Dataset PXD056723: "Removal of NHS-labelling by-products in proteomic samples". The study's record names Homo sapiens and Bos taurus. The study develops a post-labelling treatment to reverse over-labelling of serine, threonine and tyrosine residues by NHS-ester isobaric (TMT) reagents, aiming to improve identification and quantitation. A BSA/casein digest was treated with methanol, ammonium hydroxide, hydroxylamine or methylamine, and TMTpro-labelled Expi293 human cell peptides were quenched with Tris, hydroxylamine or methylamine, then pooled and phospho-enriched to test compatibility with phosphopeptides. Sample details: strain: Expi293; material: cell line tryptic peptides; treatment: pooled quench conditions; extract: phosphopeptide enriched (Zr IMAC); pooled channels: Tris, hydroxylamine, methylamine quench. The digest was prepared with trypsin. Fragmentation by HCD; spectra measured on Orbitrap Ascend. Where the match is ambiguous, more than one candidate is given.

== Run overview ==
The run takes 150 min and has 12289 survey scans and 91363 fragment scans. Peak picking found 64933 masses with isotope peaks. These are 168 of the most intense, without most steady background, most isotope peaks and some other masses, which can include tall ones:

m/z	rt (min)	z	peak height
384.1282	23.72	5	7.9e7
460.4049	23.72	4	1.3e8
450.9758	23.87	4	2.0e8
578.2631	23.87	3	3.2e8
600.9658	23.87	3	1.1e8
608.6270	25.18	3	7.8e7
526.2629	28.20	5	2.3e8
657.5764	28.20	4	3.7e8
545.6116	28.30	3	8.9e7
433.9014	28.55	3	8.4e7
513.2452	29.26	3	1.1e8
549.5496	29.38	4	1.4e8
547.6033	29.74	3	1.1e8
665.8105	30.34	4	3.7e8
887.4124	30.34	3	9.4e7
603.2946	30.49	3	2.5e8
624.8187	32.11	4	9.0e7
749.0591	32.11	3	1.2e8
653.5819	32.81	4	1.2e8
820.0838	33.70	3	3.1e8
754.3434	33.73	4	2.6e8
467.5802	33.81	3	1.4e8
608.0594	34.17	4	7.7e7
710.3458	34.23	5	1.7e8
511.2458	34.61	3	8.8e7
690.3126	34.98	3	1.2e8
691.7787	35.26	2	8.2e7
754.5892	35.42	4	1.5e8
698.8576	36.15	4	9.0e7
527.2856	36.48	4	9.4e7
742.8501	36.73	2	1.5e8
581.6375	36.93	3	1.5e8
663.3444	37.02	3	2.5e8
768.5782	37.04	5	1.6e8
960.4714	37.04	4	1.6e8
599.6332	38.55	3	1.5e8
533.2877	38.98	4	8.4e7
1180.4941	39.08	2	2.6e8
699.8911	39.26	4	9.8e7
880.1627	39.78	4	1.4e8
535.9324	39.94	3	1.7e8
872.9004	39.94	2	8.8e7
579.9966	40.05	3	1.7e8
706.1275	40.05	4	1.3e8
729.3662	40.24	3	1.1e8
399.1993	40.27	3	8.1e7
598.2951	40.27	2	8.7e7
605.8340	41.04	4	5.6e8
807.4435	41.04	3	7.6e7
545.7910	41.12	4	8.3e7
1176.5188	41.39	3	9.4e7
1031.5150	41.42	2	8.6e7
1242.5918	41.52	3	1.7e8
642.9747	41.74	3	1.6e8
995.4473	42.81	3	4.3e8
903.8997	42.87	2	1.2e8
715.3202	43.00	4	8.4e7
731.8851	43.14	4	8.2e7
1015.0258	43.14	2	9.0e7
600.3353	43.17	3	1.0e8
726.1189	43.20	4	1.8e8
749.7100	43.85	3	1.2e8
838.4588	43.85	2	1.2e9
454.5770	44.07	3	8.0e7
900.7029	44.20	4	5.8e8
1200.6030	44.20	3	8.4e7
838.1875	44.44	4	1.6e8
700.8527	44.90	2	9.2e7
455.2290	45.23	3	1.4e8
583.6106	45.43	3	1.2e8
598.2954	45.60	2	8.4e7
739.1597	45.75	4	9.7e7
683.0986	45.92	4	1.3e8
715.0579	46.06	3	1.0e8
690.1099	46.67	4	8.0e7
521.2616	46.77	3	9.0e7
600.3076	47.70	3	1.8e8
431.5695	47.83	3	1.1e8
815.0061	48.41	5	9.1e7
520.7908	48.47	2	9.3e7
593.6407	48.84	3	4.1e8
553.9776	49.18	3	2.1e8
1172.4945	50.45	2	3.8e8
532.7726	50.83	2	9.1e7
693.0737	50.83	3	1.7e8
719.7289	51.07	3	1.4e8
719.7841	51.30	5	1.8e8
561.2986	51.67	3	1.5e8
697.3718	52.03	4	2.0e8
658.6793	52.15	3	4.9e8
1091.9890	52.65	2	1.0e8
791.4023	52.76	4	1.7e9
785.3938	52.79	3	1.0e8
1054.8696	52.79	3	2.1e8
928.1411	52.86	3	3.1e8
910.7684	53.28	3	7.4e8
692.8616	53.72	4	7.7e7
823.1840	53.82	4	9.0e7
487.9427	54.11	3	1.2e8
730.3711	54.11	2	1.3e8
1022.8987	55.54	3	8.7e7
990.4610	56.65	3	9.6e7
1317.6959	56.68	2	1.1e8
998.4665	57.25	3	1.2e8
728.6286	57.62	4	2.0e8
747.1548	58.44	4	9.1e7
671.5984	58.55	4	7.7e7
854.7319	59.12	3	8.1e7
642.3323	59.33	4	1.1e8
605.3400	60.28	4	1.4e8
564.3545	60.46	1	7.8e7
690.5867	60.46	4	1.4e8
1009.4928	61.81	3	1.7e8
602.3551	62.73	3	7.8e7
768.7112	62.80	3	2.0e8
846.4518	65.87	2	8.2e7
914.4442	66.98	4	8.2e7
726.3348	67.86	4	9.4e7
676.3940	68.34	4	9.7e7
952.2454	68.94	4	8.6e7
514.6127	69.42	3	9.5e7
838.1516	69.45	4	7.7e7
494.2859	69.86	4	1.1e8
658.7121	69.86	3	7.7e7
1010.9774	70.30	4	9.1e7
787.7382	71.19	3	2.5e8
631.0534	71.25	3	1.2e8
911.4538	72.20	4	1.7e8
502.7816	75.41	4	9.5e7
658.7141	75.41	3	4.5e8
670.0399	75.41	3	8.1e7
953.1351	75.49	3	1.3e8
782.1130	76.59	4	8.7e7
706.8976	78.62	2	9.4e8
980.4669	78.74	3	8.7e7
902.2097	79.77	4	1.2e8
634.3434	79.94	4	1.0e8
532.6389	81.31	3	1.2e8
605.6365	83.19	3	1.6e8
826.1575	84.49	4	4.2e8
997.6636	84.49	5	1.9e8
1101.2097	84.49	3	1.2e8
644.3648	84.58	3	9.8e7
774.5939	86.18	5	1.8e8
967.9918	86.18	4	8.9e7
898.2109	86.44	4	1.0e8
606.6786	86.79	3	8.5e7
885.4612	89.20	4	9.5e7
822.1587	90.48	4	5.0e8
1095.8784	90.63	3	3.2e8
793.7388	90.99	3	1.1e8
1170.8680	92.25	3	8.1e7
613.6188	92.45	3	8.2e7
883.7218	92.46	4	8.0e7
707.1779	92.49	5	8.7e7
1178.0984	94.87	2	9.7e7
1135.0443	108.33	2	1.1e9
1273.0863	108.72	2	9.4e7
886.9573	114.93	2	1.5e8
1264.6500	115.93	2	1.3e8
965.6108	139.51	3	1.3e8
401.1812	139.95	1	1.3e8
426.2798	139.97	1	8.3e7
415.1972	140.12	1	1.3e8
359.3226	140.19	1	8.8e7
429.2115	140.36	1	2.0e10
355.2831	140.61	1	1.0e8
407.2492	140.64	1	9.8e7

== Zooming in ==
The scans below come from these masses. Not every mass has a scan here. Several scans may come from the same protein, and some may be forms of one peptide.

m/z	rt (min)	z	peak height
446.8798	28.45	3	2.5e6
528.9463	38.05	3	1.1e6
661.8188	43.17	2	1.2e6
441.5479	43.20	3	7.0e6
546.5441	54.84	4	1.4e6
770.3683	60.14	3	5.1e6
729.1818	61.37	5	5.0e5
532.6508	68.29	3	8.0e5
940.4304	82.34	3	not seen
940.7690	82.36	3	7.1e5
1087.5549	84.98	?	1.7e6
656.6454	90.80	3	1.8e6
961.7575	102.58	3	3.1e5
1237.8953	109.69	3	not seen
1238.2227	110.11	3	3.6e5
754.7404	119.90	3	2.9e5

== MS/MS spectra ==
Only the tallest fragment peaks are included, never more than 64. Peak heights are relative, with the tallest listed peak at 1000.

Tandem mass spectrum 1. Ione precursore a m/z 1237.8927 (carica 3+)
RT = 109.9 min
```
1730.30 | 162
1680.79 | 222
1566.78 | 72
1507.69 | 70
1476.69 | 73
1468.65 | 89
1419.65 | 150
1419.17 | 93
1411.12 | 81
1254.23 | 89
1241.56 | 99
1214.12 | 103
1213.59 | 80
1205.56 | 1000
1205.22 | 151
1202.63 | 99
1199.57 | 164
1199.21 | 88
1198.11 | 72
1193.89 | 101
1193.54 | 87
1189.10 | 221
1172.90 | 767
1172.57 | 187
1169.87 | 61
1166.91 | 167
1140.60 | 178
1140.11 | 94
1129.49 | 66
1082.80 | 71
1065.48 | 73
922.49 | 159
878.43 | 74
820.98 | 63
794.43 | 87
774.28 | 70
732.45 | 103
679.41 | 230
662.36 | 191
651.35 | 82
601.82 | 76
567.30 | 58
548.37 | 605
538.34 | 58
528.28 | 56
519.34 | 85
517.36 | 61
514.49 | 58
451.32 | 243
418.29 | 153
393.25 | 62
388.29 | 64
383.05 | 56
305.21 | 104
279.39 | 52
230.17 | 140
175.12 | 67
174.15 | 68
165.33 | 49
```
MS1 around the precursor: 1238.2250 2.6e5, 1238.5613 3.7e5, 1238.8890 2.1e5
Ion assignments:
  451.32 y1
  548.37 y2
  679.41 y3
  794.43 y4
  922.49 y5
  418.29 b1
  662.36 b3
  878.43 b5
  567.30 b7^2
  1202.63 b8-98
  601.82 b8-98^2
  651.35 b9-98^2
  1129.49 b17-98^2
  519.34 a2
  1205.22 p-98^3
  305.21 tag ion
Peptide candidates: {"(+304.21)-LEDSEVRS(+79.97)VASNQS(+79.97)EMEFSSLQDMPK(+304.21)": "long shot", "(+304.21)-LEDSEVRS(+79.97)VAS(+79.97)NQSEMEFSSLQDMPK(+304.21)": "long shot", "(+304.21)-LEDSEVRS(+79.97)VASNQSEMEFS(+79.97)SLQDMPK(+304.21)": "long shot", "(+304.21)-LEDSEVRS(+79.97)VASNQSEMEFSS(+79.97)LQDMPK(+304.21)": "long shot"}
Positional isomers that this scan does not fully resolve.

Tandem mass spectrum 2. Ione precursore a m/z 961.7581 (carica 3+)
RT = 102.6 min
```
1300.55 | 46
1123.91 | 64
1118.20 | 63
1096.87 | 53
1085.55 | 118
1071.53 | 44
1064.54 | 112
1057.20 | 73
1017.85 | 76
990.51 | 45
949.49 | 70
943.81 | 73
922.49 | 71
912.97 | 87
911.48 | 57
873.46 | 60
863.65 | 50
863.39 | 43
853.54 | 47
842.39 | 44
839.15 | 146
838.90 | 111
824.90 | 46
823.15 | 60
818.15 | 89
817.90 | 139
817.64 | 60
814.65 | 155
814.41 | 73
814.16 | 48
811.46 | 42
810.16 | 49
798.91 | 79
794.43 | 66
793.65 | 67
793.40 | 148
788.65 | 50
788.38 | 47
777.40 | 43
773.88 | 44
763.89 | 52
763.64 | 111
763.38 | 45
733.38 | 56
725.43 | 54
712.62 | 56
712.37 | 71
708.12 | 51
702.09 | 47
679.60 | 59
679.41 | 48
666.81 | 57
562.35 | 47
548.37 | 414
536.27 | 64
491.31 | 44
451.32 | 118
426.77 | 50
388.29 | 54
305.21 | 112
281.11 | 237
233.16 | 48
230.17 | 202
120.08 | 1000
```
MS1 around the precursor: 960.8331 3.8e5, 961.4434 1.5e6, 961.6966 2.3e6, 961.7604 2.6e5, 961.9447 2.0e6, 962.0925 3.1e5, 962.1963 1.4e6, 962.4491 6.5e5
Ion assignments:
  451.32 y1
  548.37 y2
  679.41 y3
  794.43 y4
  922.49 y5
  491.31 b2
  562.35 b3
  873.46 b6-98
  1300.55 b9-98
  120.08 imm(F)
  305.21 tag ion
Peptide candidates: {"(+304.21)-SVAS(+79.97)NQS(+79.97)EMEFSSLQDMPK(+304.21)": "very likely", "(+304.21)-SVAS(+79.97)NQSEMEFS(+79.97)SLQDMPK(+304.21)": "long shot"}
Positional isomers that this scan does not fully resolve.

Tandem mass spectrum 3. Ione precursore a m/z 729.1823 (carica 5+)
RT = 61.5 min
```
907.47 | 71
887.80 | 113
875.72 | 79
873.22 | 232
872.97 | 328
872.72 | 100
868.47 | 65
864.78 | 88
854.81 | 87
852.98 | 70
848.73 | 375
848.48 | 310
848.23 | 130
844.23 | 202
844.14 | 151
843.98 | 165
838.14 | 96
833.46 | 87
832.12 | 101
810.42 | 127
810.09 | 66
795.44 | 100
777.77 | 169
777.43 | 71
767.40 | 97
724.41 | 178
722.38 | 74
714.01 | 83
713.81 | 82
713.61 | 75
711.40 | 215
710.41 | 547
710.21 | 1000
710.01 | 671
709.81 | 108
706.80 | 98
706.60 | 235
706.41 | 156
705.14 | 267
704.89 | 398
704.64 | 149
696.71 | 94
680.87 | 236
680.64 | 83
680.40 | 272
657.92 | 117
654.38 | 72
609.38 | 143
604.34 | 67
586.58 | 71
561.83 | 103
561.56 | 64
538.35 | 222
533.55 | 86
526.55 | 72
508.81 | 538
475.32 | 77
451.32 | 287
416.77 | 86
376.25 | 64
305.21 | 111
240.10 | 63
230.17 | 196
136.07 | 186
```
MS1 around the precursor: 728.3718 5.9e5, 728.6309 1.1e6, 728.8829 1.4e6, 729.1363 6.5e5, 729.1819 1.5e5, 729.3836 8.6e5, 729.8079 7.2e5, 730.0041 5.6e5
Ion assignments:
  451.32 y1
  538.35 y2
  609.38 y3
  724.41 y4
  795.44 y5
  376.25 b1
  475.32 b2
  767.40 b16^3
  810.09 b17^3
  657.92 b8-98^2
  136.07 imm(Y)
  305.21 tag ion
  810.42 b17^3+i
Peptide candidates: {"(+304.21)-AVPALGK(+304.21)S(+79.97)PPHHSGFQQYQQADASK(+304.21)": "very likely"}

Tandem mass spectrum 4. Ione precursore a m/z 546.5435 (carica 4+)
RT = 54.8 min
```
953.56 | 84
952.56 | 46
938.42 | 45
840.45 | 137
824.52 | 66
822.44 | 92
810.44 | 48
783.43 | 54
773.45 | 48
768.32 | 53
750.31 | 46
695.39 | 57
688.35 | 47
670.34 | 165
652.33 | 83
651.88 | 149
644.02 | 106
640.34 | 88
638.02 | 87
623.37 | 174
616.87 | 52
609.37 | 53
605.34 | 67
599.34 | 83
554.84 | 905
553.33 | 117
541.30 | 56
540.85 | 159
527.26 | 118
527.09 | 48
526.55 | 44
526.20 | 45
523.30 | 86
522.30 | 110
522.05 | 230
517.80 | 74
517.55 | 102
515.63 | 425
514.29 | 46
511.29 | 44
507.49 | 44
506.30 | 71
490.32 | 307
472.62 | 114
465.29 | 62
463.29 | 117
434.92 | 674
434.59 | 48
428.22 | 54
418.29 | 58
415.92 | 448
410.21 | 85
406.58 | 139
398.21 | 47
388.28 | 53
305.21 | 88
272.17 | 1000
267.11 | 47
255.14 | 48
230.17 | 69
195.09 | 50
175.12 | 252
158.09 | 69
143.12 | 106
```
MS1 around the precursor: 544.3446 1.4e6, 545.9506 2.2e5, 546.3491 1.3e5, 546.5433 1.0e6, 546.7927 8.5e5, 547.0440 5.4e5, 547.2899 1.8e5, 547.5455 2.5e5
Ion assignments:
  175.12 y1
  272.17 y2
  526.20 y4
  768.32 y6
  938.42 y8
  418.29 b1
  490.32 b3^2
  554.84 b4^2
  623.37 b5^2
  415.92 b5^3
  651.88 b6^2
  434.92 b6^3
  472.62 b7^3
  515.63 b8^3
  553.33 b9^3
  670.34 b12^3
  158.09 y1-17
  255.14 y2-17
  428.22 y4-98
  541.30 y5-98
  750.31 y6-18
  783.43 y7-98
  840.45 y8-98
  522.05 p-98^4
  195.09 internal HG
  267.11 internal EH
  305.21 tag ion
  522.30 p-98^4+i
Peptide candidates: {"(+304.21)-LK(+304.21)EEHGIELSS(+79.97)PR": "very likely", "(+304.21)-LK(+304.21)EEHGIELS(+79.97)SPR": "long shot"}
Positional isomers that this scan does not fully resolve.

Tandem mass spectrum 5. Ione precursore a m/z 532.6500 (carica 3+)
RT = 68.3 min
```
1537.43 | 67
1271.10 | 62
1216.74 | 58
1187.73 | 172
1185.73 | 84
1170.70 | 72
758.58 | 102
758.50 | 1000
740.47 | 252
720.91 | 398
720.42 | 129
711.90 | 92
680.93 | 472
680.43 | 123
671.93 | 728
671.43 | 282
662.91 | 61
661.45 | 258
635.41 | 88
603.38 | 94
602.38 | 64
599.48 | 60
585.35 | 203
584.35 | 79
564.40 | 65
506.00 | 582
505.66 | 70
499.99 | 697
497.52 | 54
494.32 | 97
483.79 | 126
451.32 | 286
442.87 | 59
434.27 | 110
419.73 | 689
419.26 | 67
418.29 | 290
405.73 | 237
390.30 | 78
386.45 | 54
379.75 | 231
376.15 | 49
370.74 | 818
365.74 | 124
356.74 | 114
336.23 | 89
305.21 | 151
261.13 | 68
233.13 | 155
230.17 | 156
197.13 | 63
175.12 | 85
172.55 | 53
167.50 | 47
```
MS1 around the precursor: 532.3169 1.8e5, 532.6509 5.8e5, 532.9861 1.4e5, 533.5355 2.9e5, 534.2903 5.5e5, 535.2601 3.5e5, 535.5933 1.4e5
Ion assignments:
  451.32 y1
  564.40 y2
  661.45 y3
  758.50 y4
  379.75 y4^2
  418.29 b1
  336.23 b3^2
  419.73 b4^2
  740.47 b4-98
  370.74 b4-98^2
  419.26 b5-98^2
  390.30 a1
  499.99 p-98^3
  305.21 tag ion
Peptide candidates: {"(+304.21)-LPRS(+79.97)PPLK(+304.21)": "toss-up", "(+304.21)-LPRS(+79.97)PPIK(+304.21)": "toss-up"}
These differ only by I and L, which have the same mass.

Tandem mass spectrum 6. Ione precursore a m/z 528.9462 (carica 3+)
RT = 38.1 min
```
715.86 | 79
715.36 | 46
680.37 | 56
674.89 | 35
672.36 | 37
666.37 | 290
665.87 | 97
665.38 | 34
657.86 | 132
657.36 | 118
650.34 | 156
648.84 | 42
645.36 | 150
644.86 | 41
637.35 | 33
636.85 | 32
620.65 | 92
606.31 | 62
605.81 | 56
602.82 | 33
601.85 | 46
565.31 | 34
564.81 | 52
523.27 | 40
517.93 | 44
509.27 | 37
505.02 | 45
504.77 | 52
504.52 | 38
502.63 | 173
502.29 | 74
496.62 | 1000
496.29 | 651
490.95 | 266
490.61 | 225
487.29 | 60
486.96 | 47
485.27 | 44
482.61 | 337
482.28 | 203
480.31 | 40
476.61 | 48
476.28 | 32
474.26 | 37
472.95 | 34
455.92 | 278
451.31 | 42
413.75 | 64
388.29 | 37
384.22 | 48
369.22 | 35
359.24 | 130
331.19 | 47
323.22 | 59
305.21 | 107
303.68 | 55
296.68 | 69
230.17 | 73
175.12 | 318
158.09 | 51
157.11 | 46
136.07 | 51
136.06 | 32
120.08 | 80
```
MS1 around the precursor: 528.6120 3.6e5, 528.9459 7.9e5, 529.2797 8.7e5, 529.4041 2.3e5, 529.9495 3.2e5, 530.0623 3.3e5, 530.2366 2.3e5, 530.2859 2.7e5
Ion assignments:
  175.12 y1
  359.24 y3
  474.26 y4
  413.75 y7^2
  296.68 b2^2
  157.11 y1-18
  158.09 y1-17
  331.19 b3-98^2
  564.81 b7-98^2
  496.29 p-98^3
  523.27 p-17^3
  305.21 tag ion
  496.62 p-98^3+i
Peptide candidates: {"(+304.21)-MRS(+79.97)PVRDLAR": "near certain"}

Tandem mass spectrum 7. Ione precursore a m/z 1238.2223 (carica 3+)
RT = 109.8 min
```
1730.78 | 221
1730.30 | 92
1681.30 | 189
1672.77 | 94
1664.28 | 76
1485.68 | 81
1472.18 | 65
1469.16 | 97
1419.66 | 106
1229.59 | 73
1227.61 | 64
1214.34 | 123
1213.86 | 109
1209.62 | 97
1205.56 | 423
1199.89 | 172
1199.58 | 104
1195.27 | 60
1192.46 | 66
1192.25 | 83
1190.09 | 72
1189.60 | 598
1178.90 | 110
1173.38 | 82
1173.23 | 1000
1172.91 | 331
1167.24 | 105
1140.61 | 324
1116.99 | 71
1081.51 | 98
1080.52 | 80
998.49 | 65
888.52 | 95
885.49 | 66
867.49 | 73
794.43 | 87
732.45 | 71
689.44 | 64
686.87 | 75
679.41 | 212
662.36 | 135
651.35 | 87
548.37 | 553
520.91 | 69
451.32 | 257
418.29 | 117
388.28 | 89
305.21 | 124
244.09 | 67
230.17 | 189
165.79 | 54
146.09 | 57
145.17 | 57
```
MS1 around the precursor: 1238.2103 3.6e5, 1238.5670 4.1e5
Ion assignments:
  451.32 y1
  548.37 y2
  679.41 y3
  794.43 y4
  1209.62 y8
  418.29 b1
  662.36 b3
  651.35 b9-98^2
  305.21 tag ion
Peptide candidates: {"(+304.21)-LEDS(+79.97)EVRSVASNQS(+79.97)EMEFSSLQDMPK(+304.21) with an M+1 precursor": "long shot", "(+304.21)-LEDS(+79.97)EVRSVAS(+79.97)NQSEMEFSSLQDMPK(+304.21) with an M+1 precursor": "long shot", "(+304.21)-LEDSEVRS(+79.97)VASNQS(+79.97)EMEFSSLQDMPK(+304.21) with an M+1 precursor": "long shot", "(+304.21)-LEDS(+79.97)EVRSVASNQSEMEFS(+79.97)SLQDMPK(+304.21) with an M+1 precursor": "long shot"}
Positional isomers that this scan does not fully resolve.

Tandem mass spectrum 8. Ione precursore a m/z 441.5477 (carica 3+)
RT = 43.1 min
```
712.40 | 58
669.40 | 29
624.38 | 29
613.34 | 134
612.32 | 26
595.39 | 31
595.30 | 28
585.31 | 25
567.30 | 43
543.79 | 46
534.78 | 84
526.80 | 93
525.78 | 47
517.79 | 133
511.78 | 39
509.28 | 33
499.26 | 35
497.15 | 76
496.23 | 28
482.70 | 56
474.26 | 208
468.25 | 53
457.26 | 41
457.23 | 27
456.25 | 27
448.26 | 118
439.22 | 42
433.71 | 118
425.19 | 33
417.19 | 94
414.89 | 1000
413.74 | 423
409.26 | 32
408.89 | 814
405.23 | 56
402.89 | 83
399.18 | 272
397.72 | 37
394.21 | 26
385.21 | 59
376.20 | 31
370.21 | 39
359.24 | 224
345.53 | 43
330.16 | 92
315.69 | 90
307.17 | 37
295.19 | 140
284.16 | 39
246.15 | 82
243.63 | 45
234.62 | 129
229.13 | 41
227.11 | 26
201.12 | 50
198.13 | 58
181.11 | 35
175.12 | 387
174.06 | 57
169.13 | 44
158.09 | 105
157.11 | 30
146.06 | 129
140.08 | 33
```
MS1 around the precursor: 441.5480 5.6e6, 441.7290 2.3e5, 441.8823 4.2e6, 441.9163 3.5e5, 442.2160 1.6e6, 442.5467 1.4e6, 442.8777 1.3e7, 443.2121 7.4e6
Against scan 6, this peptide measures about 262.20 Da lighter. Shared peaks include scan 6's y1, y3, y4 and y7^2.
Ion assignments:
  175.12 y1
  246.15 y2
  359.24 y3
  474.26 y4
  315.69 y5^2
  413.74 y7^2
  174.06 b1
  330.16 b2
  497.15 b3
  425.19 b6^2
  482.70 b7^2
  157.11 y1-18
  158.09 y1-17
  229.13 y2-17
  456.25 y4-18
  613.34 y5-17
  307.17 y5-17^2
  712.40 y6-17
  405.23 y7-17^2
  448.26 y8-98^2
  399.18 b3-98
  496.23 b4-98
  595.30 b5-98
  376.20 b6-98^2
  433.71 b7-98^2
  525.78 b9-98^2
  146.06 a1
  408.89 p-98^3
  468.25 internal PVRD
Peptide candidates: {"(+42.01)-MRS(+79.97)PVRDLAR": "near certain"}

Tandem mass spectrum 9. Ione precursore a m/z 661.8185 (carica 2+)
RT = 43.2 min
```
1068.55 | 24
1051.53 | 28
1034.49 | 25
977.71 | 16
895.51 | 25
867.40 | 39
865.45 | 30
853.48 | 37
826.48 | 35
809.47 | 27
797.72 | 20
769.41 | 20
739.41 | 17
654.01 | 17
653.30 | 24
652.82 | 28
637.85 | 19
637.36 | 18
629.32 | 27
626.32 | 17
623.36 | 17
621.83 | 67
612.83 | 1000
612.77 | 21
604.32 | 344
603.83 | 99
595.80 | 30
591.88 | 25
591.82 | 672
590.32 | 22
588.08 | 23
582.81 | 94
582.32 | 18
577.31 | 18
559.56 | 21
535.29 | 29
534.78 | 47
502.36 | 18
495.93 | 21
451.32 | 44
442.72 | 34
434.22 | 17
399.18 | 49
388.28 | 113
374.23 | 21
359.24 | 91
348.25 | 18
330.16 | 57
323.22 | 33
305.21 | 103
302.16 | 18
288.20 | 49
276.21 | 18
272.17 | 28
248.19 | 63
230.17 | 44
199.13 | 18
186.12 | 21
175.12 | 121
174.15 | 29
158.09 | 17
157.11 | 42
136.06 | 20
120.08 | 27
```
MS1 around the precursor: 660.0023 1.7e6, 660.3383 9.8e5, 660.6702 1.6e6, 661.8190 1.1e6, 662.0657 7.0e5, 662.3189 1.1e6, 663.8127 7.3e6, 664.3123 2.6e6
The same neutral mass as scan 8, in a different charge state and at about the same time. Shared peaks include scan 8's b2, y1 and y3.
Ion assignments:
  175.12 y1
  359.24 y3
  826.48 y7
  330.16 b2
  157.11 y1-18
  158.09 y1-17
  809.47 y7-17
  895.51 y8-98
  399.18 b3-98
  302.16 a2
  612.83 p-98^2
  652.82 p-18^2
  653.30 p-17^2
Peptide candidates: {"(+42.01)-MRS(+79.97)PVRDLAR": "very likely"}

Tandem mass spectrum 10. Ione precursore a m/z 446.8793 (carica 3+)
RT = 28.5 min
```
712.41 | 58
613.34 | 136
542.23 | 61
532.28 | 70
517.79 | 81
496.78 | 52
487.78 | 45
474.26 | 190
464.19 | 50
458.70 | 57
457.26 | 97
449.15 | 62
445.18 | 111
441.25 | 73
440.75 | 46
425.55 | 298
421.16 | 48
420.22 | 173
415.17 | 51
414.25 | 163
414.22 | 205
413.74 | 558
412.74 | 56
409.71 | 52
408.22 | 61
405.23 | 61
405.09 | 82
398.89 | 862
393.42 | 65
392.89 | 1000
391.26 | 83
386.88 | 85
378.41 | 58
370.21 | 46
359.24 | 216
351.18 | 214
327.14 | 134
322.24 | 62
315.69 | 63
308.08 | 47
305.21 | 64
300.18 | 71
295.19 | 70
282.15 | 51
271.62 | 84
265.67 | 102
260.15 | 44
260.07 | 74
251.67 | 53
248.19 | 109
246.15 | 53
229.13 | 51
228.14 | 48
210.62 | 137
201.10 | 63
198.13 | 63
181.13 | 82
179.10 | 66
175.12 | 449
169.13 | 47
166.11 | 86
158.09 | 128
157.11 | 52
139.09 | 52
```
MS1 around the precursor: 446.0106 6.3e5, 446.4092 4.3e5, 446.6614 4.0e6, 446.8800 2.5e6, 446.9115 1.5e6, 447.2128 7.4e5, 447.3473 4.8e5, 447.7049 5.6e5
Relative to scan 8, this peptide measures about 15.99 Da heavier. The peaks in common include scan 8's y1, y2, y3, y4, y5^2 and y7^2.
Ion assignments:
  175.12 y1
  246.15 y2
  359.24 y3
  474.26 y4
  315.69 y5^2
  413.74 y7^2
  157.11 y1-18
  158.09 y1-17
  228.14 y2-18
  229.13 y2-17
  613.34 y5-17
  712.41 y6-17
  405.23 y7-17^2
  282.15 b2-64
  415.17 b3-98
  449.15 b3-64
  414.22 p-98^3
  425.55 p-64^3
  421.16 internal RS(+79.97)P
Peptide candidates: {"(+42.01)-M(+15.99)RS(+79.97)PVRDLAR": "near certain"}

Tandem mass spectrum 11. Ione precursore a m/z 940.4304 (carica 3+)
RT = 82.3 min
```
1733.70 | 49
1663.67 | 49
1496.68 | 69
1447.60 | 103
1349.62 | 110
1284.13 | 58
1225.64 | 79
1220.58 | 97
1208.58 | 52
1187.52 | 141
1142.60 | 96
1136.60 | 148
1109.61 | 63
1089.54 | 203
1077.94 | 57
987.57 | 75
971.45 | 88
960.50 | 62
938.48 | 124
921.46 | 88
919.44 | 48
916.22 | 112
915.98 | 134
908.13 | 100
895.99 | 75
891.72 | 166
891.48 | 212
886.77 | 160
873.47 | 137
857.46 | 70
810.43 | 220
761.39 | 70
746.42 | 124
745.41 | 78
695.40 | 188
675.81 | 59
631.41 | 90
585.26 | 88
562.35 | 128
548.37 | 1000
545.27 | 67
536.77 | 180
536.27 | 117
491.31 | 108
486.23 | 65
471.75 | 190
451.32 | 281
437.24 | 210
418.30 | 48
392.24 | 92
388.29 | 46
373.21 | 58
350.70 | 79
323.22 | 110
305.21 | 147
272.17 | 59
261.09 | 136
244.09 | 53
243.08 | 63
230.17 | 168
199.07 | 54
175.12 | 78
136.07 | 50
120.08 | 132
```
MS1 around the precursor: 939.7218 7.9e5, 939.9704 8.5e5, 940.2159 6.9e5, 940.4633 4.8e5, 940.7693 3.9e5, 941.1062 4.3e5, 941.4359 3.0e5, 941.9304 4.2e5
Against scan 2, the neutral mass is about 63.98 Da lighter. Shared peaks include that scan's b2, b3, y1 and y2.
Ion assignments:
  451.32 y1
  548.37 y2
  695.40 y3
  810.43 y4
  938.48 y5
  1225.64 y8
  392.24 b1
  491.31 b2
  562.35 b3
  971.45 b6
  1187.52 b8
  1447.60 b10
  921.46 y5-17
  987.57 y6-64
  745.41 b5-98
  873.47 b6-98
  960.50 b7-98
  1089.54 b8-98
  1220.58 b9-98
  1349.62 b10-98
  1496.68 b11-98
  1663.67 b12-18
  243.08 internal EM-18
  244.09 internal QD
  261.09 internal EM
  120.08 imm(F)
  305.21 tag ion
Peptide candidates: {"(+304.21)-SVAS(+79.97)NQSEMEFSSLQDM(+15.99)PK(+304.21)": "near certain"}

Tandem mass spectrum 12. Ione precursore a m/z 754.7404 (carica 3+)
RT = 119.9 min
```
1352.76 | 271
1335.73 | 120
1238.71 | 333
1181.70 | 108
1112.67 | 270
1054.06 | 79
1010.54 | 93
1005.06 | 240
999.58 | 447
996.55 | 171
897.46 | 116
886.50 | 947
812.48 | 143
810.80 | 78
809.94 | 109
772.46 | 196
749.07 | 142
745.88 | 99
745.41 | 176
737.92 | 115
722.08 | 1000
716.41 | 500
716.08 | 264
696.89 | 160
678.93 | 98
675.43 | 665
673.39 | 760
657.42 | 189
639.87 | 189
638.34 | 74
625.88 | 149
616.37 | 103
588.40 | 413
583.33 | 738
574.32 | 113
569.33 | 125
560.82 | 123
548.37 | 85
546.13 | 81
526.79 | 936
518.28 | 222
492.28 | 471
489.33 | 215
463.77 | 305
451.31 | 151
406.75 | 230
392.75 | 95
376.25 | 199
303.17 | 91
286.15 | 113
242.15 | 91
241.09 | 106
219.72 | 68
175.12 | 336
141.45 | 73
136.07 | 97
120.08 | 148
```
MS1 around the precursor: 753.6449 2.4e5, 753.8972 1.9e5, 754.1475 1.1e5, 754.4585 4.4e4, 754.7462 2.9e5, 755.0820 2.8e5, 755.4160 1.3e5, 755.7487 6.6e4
Ion assignments:
  175.12 y1
  303.17 y2
  616.37 y5
  673.39 y6
  772.46 y7
  886.50 y8
  999.58 y9
  1112.67 y10
  376.25 b1
  489.33 b2
  588.40 b3
  675.43 b4
  812.48 b5
  406.75 b5^2
  463.77 b6^2
  492.28 b7^2
  745.88 b11^2
  286.15 y2-17
  1181.70 y11-98
  1238.71 y12-98
  1352.76 y13-98
  745.41 y14-98^2
  657.42 b4-18
  526.79 b8-98^2
  583.33 b9-98^2
  639.87 b10-98^2
  696.89 b11-98^2
  722.08 p-98^3
  749.07 p-17^3
  242.15 internal LQ
Peptide candidates: {"(+304.21)-ALVSHNGS(+79.97)LINVGSLLQR": "near certain"}

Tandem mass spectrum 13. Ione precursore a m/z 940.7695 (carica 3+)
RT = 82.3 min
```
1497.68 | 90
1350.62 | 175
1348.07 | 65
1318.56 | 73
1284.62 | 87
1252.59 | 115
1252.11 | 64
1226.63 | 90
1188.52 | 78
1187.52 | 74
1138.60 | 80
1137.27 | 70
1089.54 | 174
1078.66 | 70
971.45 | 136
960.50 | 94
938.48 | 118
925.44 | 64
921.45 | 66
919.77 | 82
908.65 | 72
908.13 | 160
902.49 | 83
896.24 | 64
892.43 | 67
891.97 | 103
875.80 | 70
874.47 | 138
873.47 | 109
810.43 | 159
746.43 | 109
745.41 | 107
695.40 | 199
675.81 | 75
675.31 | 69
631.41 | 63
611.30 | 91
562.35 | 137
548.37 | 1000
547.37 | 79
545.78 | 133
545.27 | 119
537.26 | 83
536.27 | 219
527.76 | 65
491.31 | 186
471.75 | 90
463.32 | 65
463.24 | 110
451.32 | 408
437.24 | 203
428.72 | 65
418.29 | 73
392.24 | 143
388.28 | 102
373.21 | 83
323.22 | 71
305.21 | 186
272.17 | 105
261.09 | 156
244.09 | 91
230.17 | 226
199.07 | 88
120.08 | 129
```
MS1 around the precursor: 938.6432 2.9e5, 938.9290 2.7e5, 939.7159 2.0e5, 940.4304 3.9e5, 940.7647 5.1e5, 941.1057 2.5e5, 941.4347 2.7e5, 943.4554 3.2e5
Ion assignments:
  451.32 y1
  548.37 y2
  695.40 y3
  810.43 y4
  938.48 y5
  1138.60 y7
  392.24 b1
  491.31 b2
  562.35 b3
  971.45 b6
  1187.52 b8
  1318.56 b9
  631.41 y3-64
  746.43 y4-64
  921.45 y5-17
  745.41 b5-98
  873.47 b6-98
  960.50 b7-98
  1089.54 b8-98
  463.32 a2
  244.09 internal QD
  261.09 internal EM
  120.08 imm(F)
  305.21 tag ion
  874.47 b6-98+i
  1188.52 b8+i
Peptide candidates: {"(+304.21)-SVAS(+79.97)NQSEMEFSSLQDM(+15.99)PK(+304.21) with an M+1 precursor": "near certain"}

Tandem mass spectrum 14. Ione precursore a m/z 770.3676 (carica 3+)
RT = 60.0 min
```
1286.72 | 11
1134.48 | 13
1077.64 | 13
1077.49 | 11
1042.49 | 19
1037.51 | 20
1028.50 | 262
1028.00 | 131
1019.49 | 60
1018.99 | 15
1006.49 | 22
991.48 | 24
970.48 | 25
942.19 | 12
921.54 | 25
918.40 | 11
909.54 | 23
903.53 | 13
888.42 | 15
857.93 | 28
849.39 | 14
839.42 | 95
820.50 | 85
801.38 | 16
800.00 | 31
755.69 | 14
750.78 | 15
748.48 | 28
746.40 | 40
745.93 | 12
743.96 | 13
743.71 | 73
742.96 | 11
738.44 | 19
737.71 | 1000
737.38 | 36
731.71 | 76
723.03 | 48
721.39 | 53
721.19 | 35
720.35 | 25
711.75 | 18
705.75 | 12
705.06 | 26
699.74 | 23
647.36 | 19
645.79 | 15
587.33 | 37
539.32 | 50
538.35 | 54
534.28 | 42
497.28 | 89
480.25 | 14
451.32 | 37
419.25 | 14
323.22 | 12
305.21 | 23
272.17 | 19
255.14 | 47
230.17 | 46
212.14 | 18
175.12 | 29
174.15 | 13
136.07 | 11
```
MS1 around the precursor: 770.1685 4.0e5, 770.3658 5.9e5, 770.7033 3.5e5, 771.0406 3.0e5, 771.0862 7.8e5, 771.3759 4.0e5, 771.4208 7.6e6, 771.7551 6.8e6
Ion assignments:
  175.12 y1
  272.17 y2
  497.28 y5
  820.50 y8
  921.54 y9
  1077.64 y10
  539.32 y10^2
  647.36 y12^2
  888.42 y16^2
  419.25 b1
  534.28 b2
  720.35 b4
  849.39 b5
  255.14 y2-17
  480.25 y5-17
  903.53 y9-18
  746.40 y14-98^2
  839.42 y16-98^2
  918.40 b6-98
  1134.48 b8-98
  645.79 b9-98^2
  801.38 b12-98^2
  857.93 b13-98^2
  970.48 b16-98^2
  1018.99 b17-98^2
  737.71 p-98^3
  305.21 tag ion
Peptide candidates: {"(+304.21)-NDGEES(+79.97)TDRTPLLPGAPR": "near certain"}

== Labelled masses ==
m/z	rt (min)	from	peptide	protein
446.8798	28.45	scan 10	(+42.01)-M(+15.99)RS(+79.97)PVRDLAR	SLC17A5
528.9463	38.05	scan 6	(+304.21)-MRS(+79.97)PVRDLAR	SLC17A5
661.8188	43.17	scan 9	(+42.01)-MRS(+79.97)PVRDLAR	SLC17A5
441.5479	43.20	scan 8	(+42.01)-MRS(+79.97)PVRDLAR	SLC17A5
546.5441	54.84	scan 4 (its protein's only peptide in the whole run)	(+304.21)-LK(+304.21)EEHGIELSS(+79.97)PR (site uncertain)	CHD2 (rests on one peptide)
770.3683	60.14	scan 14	(+304.21)-NDGEES(+79.97)TDRTPLLPGAPR	SLC17A5
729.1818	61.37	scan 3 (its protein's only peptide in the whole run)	(+304.21)-AVPALGK(+304.21)S(+79.97)PPHHSGFQQYQQADASK(+304.21)	SMG7 (rests on one peptide)
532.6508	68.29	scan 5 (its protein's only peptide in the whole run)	(+304.21)-LPRS(+79.97)PPLK(+304.21) (I or L uncertain)	RMI2 (rests on one peptide)
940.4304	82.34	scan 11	(+304.21)-SVAS(+79.97)NQSEMEFSSLQDM(+15.99)PK(+304.21)	CCAR2
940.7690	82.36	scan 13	(+304.21)-SVAS(+79.97)NQSEMEFSSLQDM(+15.99)PK(+304.21) with an M+1 precursor	CCAR2
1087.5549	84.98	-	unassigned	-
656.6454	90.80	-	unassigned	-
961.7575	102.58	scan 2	(+304.21)-SVAS(+79.97)NQS(+79.97)EMEFSSLQDMPK(+304.21) (site uncertain)	CCAR2
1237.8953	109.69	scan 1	(+304.21)-LEDSEVRS(+79.97)VASNQS(+79.97)EMEFSSLQDMPK(+304.21) (site uncertain)	CCAR2
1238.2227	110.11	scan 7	(+304.21)-LEDS(+79.97)EVRSVASNQS(+79.97)EMEFSSLQDMPK(+304.21) with an M+1 precursor (only a guess)	CCAR2, if the peptide is right
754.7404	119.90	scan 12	(+304.21)-ALVSHNGS(+79.97)LINVGSLLQR	CCAR2

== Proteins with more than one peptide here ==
- Scans 1, 2, 11, 12 and 13: 3 peptides of Cell cycle and apoptosis regulator protein 2 (CCAR2, Q8N163). These scans cover residues 668-693 and 801-818 of its 923 residues. Scan 7 may belong here too.
- Scans 6, 8, 9, 10 and 14: 2 peptides of Sialin (SLC17A5, Q9NRA2). These scans cover residues 1-28 of its 495 residues.